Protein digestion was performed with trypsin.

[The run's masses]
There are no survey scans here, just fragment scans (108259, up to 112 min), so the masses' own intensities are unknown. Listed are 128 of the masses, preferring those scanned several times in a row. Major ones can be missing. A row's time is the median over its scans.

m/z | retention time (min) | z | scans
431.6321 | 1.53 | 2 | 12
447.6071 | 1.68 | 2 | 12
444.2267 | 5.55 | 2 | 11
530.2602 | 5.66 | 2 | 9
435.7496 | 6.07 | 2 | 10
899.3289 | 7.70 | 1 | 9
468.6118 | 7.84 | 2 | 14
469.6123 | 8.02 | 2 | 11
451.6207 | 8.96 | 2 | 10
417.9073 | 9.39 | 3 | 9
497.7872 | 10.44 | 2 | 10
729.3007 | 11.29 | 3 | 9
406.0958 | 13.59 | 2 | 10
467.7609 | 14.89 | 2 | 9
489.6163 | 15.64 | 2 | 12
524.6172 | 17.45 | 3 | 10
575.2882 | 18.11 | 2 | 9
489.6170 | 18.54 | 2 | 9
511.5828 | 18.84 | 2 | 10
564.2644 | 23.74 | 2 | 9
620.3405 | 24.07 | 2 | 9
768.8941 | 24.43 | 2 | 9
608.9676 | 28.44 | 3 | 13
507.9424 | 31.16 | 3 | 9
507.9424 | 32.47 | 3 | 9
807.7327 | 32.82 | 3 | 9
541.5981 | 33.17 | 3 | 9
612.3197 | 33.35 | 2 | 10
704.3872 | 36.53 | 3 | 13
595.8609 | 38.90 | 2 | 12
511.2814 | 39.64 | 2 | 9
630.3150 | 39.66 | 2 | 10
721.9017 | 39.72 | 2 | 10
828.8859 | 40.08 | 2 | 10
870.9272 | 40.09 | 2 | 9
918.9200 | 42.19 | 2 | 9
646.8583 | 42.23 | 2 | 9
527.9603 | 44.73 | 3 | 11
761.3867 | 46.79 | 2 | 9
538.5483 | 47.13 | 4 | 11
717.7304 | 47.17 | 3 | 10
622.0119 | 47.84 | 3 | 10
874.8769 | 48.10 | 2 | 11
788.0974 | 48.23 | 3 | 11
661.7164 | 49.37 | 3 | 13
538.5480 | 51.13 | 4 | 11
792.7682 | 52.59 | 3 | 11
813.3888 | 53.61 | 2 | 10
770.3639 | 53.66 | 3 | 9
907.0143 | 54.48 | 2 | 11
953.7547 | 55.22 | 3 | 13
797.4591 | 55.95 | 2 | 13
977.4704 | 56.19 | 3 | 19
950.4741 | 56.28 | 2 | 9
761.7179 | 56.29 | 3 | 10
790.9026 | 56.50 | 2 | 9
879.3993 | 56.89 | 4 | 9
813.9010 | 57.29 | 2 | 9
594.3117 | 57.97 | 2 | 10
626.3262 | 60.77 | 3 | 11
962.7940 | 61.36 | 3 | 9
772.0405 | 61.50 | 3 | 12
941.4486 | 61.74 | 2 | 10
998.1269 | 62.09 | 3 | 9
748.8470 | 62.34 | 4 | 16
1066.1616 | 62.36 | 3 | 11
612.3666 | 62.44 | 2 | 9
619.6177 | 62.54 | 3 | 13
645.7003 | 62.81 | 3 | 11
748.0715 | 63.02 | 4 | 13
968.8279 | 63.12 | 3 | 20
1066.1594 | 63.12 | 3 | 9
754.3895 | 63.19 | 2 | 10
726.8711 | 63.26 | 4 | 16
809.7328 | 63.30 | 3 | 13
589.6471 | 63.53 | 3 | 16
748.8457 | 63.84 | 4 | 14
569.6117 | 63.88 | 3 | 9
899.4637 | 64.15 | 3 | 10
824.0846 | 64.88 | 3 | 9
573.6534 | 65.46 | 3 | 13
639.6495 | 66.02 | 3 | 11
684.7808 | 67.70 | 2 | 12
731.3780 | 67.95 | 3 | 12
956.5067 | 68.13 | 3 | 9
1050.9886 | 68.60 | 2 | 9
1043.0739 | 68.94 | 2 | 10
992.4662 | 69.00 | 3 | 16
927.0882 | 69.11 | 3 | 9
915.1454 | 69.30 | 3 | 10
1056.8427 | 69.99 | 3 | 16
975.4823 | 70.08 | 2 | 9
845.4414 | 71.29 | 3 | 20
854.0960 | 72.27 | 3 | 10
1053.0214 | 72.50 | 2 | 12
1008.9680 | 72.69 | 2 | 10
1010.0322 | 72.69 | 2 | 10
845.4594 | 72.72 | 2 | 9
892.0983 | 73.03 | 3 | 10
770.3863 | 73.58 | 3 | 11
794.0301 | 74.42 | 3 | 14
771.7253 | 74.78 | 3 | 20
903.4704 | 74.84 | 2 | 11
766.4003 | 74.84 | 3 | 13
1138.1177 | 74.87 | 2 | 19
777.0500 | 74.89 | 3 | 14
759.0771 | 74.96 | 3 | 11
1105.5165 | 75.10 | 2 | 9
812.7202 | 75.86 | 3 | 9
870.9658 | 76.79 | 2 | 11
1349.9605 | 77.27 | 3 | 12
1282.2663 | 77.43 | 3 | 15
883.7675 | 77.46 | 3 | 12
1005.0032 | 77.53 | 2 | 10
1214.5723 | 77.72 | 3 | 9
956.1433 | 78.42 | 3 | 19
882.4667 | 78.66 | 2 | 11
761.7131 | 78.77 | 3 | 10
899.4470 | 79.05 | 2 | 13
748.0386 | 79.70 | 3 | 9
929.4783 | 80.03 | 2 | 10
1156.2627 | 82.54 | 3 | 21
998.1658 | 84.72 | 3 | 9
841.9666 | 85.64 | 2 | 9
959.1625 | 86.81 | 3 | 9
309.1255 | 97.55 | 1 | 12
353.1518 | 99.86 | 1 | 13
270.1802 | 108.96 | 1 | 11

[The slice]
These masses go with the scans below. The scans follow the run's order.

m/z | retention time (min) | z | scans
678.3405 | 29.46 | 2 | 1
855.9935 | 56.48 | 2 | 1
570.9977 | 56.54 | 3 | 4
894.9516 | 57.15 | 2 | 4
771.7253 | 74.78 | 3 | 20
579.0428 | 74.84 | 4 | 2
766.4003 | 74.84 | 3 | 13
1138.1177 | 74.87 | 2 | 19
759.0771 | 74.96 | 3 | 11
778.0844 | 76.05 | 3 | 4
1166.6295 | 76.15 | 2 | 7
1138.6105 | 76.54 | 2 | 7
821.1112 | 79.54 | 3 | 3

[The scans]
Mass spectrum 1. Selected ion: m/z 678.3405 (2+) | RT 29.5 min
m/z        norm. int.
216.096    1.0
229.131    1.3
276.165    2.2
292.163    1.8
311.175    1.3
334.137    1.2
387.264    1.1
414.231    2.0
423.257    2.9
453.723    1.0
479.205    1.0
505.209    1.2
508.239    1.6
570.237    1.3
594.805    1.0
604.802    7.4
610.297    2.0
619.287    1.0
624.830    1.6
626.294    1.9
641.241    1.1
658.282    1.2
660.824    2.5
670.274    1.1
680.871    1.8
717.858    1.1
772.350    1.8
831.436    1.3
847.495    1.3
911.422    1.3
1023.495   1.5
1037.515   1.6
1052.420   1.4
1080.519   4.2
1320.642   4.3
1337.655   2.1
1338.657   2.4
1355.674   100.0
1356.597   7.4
Ranked matches:
  FKGLDEDQLYK, probability 0.90
Peak identities: {"p": 1355.67, "y10²⁺": 604.80, "y9": 1080.52, "y3": 423.26, "b2": 276.17, "y2-H2O": 292.16, "y8": 1023.50}

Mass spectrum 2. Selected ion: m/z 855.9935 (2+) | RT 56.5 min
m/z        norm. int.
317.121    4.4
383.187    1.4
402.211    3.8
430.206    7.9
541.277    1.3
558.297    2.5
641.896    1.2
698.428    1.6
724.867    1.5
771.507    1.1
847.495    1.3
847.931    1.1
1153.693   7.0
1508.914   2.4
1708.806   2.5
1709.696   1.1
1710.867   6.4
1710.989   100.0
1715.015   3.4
Ranked matches:
  MANLKPDAVIIVATVR, probability 0.90
Peak identities: {"p": 1710.99, "b4": 430.21, "y11": 1153.69, "y14": 1508.91, "b5-NH3": 541.28, "y7": 771.51}

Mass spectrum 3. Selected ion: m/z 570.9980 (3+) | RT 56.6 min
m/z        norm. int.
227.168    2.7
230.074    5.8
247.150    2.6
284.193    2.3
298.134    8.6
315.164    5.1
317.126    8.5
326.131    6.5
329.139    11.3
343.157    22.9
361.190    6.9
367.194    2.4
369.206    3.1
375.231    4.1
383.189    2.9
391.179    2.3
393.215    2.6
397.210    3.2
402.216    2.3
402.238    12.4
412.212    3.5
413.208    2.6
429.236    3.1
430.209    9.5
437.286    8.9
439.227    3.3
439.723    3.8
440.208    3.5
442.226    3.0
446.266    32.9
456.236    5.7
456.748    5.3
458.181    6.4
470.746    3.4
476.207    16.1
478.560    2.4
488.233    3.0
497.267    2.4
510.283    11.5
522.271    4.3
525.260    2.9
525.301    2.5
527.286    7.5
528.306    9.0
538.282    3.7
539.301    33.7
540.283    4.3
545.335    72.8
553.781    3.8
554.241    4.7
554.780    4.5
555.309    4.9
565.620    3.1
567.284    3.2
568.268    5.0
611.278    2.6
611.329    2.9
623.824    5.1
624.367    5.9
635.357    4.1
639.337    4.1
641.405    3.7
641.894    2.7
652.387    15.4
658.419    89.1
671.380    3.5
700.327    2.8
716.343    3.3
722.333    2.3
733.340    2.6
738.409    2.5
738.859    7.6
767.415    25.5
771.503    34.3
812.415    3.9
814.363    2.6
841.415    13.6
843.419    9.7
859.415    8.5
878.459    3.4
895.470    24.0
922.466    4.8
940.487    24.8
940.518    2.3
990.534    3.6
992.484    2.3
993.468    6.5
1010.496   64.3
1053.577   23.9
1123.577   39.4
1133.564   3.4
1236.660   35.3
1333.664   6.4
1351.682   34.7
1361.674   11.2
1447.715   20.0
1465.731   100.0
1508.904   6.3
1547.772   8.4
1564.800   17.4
Same neutral mass as scan 2, at another charge and at about the same time. The peaks in common include that scan's b4, y7 and y14.
Ranked matches:
  MANLKPDAVIIVATVR, probability 0.99
Peak identities: {"y6": 658.42, "y5": 545.34, "y7": 771.50, "y4": 446.27, "b9": 940.49, "b10": 1053.58, "b8": 841.42, "b4": 430.21, "y5-NH3": 528.31, "b3": 317.13, "b10²⁺": 527.29, "y14": 1508.90, "b9-H2O": 922.47, "y3": 375.23, "b8-H2O²⁺": 412.21, "b9²⁺": 470.75, "y4-NH3": 429.24, "int. PDAV": 383.19, "int. AVI": 284.19, "a4": 402.22}
Further peaks fit a co-eluting peptide: FVNDLLDQDIHNLR (3+, m/z 571.29): b4 476.21, y4 539.30, y5 652.39, y6 767.42, y7 895.47, y8 1010.50, y9 1123.58, y10 1236.66, y11 1351.68, y12 1465.73, y13 1564.80

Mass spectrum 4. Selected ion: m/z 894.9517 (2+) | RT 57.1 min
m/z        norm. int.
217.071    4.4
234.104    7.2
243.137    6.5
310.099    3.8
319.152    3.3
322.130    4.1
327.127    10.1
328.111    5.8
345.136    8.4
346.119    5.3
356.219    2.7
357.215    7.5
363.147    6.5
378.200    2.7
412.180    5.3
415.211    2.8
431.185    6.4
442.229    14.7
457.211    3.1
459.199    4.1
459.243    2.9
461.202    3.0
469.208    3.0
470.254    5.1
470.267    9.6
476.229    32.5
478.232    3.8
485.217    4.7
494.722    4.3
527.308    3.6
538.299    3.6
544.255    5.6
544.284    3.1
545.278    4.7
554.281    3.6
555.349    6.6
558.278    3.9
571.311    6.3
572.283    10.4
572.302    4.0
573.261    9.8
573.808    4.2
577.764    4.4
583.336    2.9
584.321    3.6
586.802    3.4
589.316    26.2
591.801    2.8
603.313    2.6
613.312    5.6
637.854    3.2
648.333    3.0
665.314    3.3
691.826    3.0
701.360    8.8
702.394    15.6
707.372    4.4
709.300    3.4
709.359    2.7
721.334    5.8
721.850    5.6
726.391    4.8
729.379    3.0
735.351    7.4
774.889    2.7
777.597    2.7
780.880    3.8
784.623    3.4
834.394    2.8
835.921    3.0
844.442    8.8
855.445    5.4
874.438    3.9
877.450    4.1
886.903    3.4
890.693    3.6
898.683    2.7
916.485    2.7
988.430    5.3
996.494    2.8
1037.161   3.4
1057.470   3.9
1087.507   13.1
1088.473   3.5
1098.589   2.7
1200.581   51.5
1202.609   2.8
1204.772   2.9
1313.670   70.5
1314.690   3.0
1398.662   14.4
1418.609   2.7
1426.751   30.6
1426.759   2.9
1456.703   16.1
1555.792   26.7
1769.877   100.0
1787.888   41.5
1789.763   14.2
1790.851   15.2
Ranked matches:
  AAVAEMKDGDVILLENT, probability 0.99
Peak identities: {"b13": 1313.67, "b12": 1200.58, "y4": 476.23, "b15": 1555.79, "y5": 589.32, "y6": 702.39, "b5": 442.23, "b11": 1087.51, "y5-NH3": 572.28, "b6": 573.26, "b7": 701.36, "y3-H2O": 345.14, "y2": 234.10, "y3": 363.15, "y5-H2O": 571.31, "b11²⁺": 544.26, "y3-NH3": 346.12, "b10": 988.43, "int. LLEN": 470.25, "b10²⁺": 494.72, "y4-NH3": 459.20, "b13-H2O²⁺": 648.33, "b14": 1426.76, "b12-H2O²⁺": 591.80, "y8": 916.49}

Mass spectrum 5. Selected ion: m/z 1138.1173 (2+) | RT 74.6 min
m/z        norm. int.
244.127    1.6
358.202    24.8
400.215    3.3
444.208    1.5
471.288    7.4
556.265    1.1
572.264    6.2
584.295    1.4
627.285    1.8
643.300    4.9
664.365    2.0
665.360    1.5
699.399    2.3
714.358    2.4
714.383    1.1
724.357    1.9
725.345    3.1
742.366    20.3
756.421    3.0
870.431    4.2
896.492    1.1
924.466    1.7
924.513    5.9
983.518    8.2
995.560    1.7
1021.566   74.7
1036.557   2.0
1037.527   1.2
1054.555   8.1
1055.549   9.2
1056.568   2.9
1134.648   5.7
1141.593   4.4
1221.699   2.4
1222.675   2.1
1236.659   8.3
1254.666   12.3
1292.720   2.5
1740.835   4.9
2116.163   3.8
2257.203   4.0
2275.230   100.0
Ranked matches:
  SAQLGDAVQLASLPPAGDILPNK, probability 0.99
Peak identities: {"p": 2275.23, "y10": 1021.57, "y3": 358.20, "b8": 742.37, "b13": 1254.67, "b11 iso1": 1055.55, "b13-H2O": 1236.66, "b10": 983.52, "b11": 1054.56, "y4": 471.29, "b6": 572.26, "y9": 924.51, "y11": 1134.65, "b7": 643.30, "b12": 1141.59, "b9": 870.43, "b4": 400.22, "b8-NH3": 725.35, "y7": 756.42, "y13": 1292.72, "y12": 1221.70, "y6": 699.40, "b11-H2O": 1036.56, "b8-H2O": 724.36, "y2-NH3": 244.13, "b11-NH3": 1037.53}

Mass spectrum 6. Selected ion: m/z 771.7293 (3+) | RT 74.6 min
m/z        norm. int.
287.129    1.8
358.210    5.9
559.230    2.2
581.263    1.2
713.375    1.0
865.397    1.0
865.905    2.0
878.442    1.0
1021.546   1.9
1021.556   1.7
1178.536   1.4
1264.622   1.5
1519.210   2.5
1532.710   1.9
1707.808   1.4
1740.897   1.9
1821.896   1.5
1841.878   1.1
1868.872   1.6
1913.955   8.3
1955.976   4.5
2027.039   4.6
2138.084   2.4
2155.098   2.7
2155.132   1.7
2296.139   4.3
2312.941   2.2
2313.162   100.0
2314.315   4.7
Ranked matches: not identified

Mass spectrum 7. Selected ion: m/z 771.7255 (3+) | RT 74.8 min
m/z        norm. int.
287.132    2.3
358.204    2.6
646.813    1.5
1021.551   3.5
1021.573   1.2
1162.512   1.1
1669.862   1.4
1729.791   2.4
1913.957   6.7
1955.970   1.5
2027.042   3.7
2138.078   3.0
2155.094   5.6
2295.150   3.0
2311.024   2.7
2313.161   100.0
Ranked matches:
  SAQLGDAVQLASLPPAGDILPNK with a calcium ion in place of two protons (+37.947 Da) (unlocalised), probability 0.40
  something else, probability 0.60
Peak identities: {"p": 2313.16, "y19": 1913.96, "y21": 2155.09, "y20": 2027.04, "y21-NH3": 2138.08, "y3": 358.20, "b18": 1729.79, "b3": 287.13, "b20": 1955.97, "y10": 1021.57, "b12-NH3": 1162.51}

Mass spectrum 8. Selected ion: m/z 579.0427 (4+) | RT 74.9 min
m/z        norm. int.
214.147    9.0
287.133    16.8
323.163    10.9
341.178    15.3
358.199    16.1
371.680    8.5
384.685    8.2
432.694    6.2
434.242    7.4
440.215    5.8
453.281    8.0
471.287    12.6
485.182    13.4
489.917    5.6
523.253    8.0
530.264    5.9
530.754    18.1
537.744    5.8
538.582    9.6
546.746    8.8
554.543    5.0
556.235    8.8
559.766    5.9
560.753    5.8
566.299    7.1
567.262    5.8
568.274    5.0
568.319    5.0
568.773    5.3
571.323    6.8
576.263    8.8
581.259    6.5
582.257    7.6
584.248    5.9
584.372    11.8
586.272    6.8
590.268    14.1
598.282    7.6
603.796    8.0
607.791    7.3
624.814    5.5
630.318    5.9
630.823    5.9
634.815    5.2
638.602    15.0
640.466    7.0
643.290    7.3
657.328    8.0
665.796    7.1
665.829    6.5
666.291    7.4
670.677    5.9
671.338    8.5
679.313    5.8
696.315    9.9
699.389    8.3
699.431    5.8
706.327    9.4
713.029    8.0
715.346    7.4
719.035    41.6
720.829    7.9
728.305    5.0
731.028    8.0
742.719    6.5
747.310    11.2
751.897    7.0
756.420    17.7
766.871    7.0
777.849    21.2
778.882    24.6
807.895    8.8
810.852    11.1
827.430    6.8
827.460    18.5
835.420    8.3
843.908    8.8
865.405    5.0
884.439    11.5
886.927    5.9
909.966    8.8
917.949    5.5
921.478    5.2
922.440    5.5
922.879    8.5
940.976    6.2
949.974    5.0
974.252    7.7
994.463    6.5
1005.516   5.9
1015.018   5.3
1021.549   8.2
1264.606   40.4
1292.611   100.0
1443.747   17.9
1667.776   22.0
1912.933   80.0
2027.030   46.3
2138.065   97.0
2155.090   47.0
Ranked matches: no peptide assigned

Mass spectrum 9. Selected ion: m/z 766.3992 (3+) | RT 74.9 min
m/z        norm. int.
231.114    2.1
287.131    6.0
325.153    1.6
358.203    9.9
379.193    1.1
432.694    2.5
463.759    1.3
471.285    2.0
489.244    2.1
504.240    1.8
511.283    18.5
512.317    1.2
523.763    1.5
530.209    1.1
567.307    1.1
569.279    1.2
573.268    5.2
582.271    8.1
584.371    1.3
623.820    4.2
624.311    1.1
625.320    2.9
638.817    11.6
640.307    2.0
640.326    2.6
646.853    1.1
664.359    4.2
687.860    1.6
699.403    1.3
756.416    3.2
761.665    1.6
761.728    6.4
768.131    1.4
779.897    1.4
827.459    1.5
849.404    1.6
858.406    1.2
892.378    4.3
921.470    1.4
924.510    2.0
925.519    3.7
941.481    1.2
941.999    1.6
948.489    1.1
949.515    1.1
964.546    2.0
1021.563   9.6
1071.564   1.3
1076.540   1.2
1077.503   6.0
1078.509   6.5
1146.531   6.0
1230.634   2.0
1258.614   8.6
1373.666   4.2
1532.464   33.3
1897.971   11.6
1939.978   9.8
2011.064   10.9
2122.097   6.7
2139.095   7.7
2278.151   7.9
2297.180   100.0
Compared with scan 5, this peptide measures about 21.96 Da heavier. The peaks in common include that scan's y3, y4, y6, y7, y9 and y10.
Ranked matches:
  SAQLGDAVQLASLPPAGDILPNK with a sodium ion in place of a proton (+21.982 Da) (unlocalised), probability 0.90
Peak identities: {"p": 2297.18, "y10²⁺": 511.28, "y19": 1897.97, "y20": 2011.06, "y3": 358.20, "b20": 1939.98, "y10": 1021.56, "b13-H2O": 1258.61, "y21": 2139.10, "y21-NH3": 2122.10, "b3": 287.13, "b12-NH3": 1146.53, "b14": 1373.67, "y7": 756.42, "y9": 924.51, "y4": 471.29, "y8": 827.46, "y5": 584.37, "y6": 699.40, "b11": 1076.54, "int. PAGDIL": 567.31, "y13²⁺": 646.85, "y19²⁺": 949.52}

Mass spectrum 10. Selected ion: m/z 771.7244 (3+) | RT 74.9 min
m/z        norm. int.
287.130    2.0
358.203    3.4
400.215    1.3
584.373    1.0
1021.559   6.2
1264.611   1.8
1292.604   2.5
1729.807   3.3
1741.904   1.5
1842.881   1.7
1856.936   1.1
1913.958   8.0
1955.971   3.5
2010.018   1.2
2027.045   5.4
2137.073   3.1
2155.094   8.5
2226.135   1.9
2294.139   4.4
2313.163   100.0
Ranked matches:
  SAQLGDAVQLASLPPAGDILPNK with a potassium ion in place of a proton (+37.956 Da) (unlocalised), probability 0.40
  something else, probability 0.60
Peak identities: {"p": 2313.16, "y21": 2155.09, "y19": 1913.96, "y10": 1021.56, "y20": 2027.05, "b20": 1955.97, "y3": 358.20, "b18": 1729.81, "y21-H2O": 2137.07, "b13": 1292.60, "b3": 287.13, "y22": 2226.14, "a13": 1264.61, "b19": 1842.88, "b4": 400.22, "y20-NH3": 2010.02, "y18": 1856.94, "y5": 584.37}

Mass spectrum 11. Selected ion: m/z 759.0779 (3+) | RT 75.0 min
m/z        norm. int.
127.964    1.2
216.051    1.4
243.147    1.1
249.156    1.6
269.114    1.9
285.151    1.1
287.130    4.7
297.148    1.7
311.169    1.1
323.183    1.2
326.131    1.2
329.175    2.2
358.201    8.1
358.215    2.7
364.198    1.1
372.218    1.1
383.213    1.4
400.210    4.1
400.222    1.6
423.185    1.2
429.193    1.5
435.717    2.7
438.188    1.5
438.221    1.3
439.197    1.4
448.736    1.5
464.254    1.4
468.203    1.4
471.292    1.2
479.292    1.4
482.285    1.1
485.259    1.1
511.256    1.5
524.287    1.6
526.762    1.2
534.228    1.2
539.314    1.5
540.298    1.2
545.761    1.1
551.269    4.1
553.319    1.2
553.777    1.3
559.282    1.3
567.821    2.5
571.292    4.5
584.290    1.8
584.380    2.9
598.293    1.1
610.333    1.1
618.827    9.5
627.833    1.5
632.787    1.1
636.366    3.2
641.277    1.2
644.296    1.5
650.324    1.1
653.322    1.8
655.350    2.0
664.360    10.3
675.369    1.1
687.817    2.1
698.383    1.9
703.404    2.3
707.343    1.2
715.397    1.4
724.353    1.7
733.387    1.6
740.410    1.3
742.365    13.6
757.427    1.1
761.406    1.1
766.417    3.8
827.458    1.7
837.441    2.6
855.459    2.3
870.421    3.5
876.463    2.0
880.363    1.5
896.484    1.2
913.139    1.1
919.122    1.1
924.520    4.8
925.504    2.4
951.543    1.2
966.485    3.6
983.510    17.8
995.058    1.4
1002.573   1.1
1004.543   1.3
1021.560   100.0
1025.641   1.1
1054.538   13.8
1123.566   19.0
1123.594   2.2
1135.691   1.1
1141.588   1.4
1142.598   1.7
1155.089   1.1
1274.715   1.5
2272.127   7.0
The same neutral mass as scan 5, at another charge and at about the same time. The peaks in common include scan 5's b8, b9, b10, b11, b12, y4, y9 and y10.
Ranked matches:
  SAQLGDAVQLASLPPAGDILPNK, probability 0.99
Peak identities: {"y10": 1021.56, "b12-H2O": 1123.57, "b10": 983.51, "b11": 1054.54, "b8": 742.37, "y9": 924.52, "b3": 287.13, "b10-NH3": 966.49, "b9": 870.42, "y5": 584.38, "y3": 358.22, "y11²⁺": 567.82, "y14²⁺": 703.40, "b12 iso1": 1142.60, "y8": 827.46, "b8-H2O": 724.35, "b4": 400.22, "y13-H2O": 1274.72, "y20²⁺": 995.06, "b12": 1141.59, "y10-NH3": 1004.54, "y4": 471.29}

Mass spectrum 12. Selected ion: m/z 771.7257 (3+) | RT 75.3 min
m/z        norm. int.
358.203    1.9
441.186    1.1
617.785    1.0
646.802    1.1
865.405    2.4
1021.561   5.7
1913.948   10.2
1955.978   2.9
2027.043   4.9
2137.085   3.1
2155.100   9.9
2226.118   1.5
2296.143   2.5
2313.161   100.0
Ranked matches:
  SAQLGDAVQLASLPPAGDILPNK and a calcium ion in place of two protons (+37.947 Da), position not fixed by the fragments, probability 0.40
  something else, probability 0.60
Peak identities: {"p": 2313.16, "y19": 1913.95, "y21": 2155.10, "y20": 2027.04, "y21-H2O": 2137.09, "b20": 1955.98, "y8": 865.41, "y3": 358.20, "y22": 2226.12}

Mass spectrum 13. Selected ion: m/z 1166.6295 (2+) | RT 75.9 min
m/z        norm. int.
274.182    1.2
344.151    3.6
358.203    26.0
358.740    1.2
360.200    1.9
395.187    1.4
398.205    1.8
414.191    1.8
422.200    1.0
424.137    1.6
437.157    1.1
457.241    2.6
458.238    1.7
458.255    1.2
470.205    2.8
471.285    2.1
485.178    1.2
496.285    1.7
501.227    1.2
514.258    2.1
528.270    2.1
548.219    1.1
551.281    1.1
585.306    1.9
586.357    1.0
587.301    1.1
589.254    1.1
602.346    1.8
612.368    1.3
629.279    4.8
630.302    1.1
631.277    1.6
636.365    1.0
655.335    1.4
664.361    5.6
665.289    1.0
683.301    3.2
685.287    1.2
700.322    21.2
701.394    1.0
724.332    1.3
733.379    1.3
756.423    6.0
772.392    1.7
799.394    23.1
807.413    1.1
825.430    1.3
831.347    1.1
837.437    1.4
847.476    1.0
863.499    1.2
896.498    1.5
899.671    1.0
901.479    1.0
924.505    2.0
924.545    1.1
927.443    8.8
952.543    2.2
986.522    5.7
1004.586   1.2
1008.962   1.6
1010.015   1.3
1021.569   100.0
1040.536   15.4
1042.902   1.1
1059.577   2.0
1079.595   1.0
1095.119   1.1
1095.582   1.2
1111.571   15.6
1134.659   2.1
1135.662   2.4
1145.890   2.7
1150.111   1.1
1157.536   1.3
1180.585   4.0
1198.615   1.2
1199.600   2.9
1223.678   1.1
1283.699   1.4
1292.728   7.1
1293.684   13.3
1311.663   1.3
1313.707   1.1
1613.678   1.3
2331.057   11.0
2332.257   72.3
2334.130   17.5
Against scan 5, the neutral mass is about 57.02 Da heavier. Shared peaks include scan 5's y3, y4, y7, y9, y10, y11 and y13. Moved by the same mass: that scan's b4 to 457.24, b6 to 629.28, b7 to 700.32, b8 to 799.39, b9 to 927.44.
Ranked matches:
  [Carbamidomethyl]-SAQLGDAVQLASLPPAGDILPNK, probability 0.75
  something else, probability 0.25
Peak identities: {"y10": 1021.57, "p": 2332.26, "y3": 358.20, "b8": 799.39, "b7": 700.32, "b11": 1111.57, "b10": 1040.54, "b13-H2O": 1293.68, "b9": 927.44, "y13": 1292.73, "y7": 756.42, "y20-NH3²⁺": 986.52, "b6": 629.28, "b12-H2O": 1180.59, "b3": 344.15, "b7-NH3": 683.30, "b4": 457.24, "y11 iso1": 1135.66, "y4": 471.29, "y11": 1134.66, "b5": 514.26, "y9": 924.51, "y12-H2O²⁺": 602.35, "b12": 1198.62, "int. PPAGDI": 551.28, "y18-NH3²⁺": 901.48}

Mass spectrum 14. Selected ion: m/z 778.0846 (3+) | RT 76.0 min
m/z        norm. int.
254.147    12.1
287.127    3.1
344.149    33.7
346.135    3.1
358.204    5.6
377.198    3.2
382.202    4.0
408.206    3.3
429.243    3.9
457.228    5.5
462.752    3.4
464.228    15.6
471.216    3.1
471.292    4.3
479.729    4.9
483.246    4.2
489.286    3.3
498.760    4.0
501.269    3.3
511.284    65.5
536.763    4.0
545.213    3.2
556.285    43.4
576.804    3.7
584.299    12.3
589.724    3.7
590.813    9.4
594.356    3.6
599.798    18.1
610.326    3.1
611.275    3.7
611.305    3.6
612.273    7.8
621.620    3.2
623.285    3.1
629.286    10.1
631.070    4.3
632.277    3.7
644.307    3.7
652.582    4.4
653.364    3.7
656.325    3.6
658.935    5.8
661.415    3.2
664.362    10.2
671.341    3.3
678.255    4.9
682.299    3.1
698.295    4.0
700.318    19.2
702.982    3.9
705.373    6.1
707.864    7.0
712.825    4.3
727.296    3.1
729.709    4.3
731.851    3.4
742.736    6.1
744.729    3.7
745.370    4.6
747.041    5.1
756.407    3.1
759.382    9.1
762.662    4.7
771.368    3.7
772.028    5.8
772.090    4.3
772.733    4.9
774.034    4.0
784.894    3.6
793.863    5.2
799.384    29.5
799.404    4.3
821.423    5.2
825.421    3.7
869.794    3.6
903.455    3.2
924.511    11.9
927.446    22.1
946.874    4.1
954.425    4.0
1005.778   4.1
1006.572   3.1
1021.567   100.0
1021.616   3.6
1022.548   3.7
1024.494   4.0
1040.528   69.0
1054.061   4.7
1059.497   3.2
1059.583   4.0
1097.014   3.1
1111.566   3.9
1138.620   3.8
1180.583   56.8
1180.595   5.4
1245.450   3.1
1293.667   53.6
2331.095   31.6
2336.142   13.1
Ranked matches:
  [Carbamidomethyl]-SAQLGDAVQLASLPPAGDILPNK, probability 0.30
  something else, probability 0.70
Peak identities: {"y10": 1021.57, "b10": 1040.53, "y10²⁺": 511.28, "b13-H2O": 1293.67, "b3": 344.15, "b9": 927.45, "b7": 700.32, "y9": 924.51, "b6": 629.29, "b6-NH3": 612.27, "y3": 358.20, "b12-H2O": 1180.60, "y4": 471.29, "p-H2O³⁺": 772.09, "b8": 799.40, "b11": 1111.57, "b6-H2O": 611.28, "y9²⁺": 462.75, "b7-H2O": 682.30, "y7": 756.41}

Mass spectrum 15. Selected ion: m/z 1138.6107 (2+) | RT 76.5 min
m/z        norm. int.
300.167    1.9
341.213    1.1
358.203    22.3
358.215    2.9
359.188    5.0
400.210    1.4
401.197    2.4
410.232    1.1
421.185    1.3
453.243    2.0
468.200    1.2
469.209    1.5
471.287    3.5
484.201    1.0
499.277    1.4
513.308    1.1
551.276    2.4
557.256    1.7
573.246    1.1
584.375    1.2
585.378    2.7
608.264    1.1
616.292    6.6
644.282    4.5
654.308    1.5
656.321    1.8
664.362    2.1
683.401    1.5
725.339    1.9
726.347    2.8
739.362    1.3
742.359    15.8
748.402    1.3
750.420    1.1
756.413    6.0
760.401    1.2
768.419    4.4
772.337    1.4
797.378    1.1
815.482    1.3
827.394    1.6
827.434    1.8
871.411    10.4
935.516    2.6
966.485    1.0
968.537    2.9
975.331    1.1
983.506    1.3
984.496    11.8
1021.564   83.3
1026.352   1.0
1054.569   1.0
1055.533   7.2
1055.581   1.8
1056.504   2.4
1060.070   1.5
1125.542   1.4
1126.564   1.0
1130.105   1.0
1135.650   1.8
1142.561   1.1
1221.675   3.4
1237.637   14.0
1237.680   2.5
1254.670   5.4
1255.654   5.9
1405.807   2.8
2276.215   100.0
Against scan 5, this peptide measures about 0.99 Da heavier. The peaks in common include that scan's y3, y4, y7, y10 and y12. Shifted by that mass: scan 5's b4 to 401.20, b6 to 573.25, b7 to 644.28, b9 to 871.41, b10 to 984.50.
Ranked matches:
  SAQ[Deamidated]LGDAVQLASLPPAGDILPNK, probability 0.95
Peak identities: {"y10": 1021.56, "y3": 358.20, "b13-H2O": 1237.64, "b10": 984.50, "b9": 871.41, "b11": 1055.53, "a7": 616.29, "y7": 756.41, "b13": 1255.65, "b7": 644.28, "y4": 471.29, "y12": 1221.68, "y14": 1405.81, "b4": 401.20, "int. PPAGDI": 551.28, "b8-H2O": 725.34, "b12-NH3": 1125.54, "y5": 584.38, "b6": 573.25, "b12": 1142.56, "b10-H2O": 966.49, "p-NH3²⁺": 1130.11}

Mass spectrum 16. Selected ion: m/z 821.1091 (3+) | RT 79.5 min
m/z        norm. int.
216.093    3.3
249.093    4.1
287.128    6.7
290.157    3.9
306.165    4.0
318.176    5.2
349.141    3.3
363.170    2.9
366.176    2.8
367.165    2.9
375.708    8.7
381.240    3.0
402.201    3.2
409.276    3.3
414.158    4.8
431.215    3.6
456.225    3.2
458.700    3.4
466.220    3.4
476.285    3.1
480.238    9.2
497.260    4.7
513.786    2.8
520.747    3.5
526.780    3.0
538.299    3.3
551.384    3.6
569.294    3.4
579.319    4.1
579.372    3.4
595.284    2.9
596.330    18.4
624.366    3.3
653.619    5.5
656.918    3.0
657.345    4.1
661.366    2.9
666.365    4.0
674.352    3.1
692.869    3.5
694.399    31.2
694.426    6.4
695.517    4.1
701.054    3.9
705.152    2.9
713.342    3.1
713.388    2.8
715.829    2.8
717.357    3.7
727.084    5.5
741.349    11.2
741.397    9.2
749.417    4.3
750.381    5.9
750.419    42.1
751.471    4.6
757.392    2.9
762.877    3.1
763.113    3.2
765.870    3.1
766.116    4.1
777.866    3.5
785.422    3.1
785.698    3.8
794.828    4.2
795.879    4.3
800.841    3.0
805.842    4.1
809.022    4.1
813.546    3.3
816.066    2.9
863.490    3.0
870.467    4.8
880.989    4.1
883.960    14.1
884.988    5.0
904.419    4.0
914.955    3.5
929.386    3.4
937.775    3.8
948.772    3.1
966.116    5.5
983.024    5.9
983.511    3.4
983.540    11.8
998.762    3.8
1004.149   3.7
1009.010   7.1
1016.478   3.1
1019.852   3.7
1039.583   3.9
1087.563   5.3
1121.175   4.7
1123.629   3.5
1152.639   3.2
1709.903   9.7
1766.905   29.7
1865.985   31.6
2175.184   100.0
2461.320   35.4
Ranked matches:
  TNAPIVVGLDPMLNYIPQHIQK, probability 0.99
Peak identities: {"y19": 2175.18, "y6": 750.42, "p": 2461.32, "y16": 1865.99, "y15": 1766.91, "b6": 596.33, "y15²⁺": 883.96, "y14": 1709.90, "b5-NH3": 480.24, "y12²⁺": 741.40, "y6²⁺": 375.71, "b3": 287.13, "y17²⁺": 983.02, "b5": 497.26, "b6-NH3": 579.32, "y18²⁺": 1039.58, "y11²⁺": 692.87, "y20²⁺": 1123.63, "b2": 216.09, "int. PIVV": 409.28, "int. PMLN": 456.23, "y7": 863.49, "b4-NH3": 367.17, "b4-H2O": 366.18, "y8²⁺": 513.79}

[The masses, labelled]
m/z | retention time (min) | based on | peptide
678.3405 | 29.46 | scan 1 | FKGLDEDQLYK
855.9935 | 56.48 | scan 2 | MANLKPDAVIIVATVR
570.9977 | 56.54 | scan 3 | MANLKPDAVIIVATVR
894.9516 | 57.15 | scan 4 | AAVAEMKDGDVILLENT
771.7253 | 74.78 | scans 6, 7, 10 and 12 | SAQLGDAVQLASLPPAGDILPNK and a potassium ion in place of a proton (+37.956 Da), position not fixed by the fragments (only a guess)
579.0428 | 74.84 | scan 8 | no label
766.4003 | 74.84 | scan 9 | SAQLGDAVQLASLPPAGDILPNK, carrying a sodium ion in place of a proton (+21.982 Da) at an undetermined site
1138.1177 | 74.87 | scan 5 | SAQLGDAVQLASLPPAGDILPNK
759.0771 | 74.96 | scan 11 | SAQLGDAVQLASLPPAGDILPNK
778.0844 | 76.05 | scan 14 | [Carbamidomethyl]-SAQLGDAVQLASLPPAGDILPNK (only a guess)
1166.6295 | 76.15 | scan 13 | [Carbamidomethyl]-SAQLGDAVQLASLPPAGDILPNK (uncertain)
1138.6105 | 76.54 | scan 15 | SAQ[Deamidated]LGDAVQLASLPPAGDILPNK
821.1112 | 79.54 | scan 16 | TNAPIVVGLDPMLNYIPQHIQK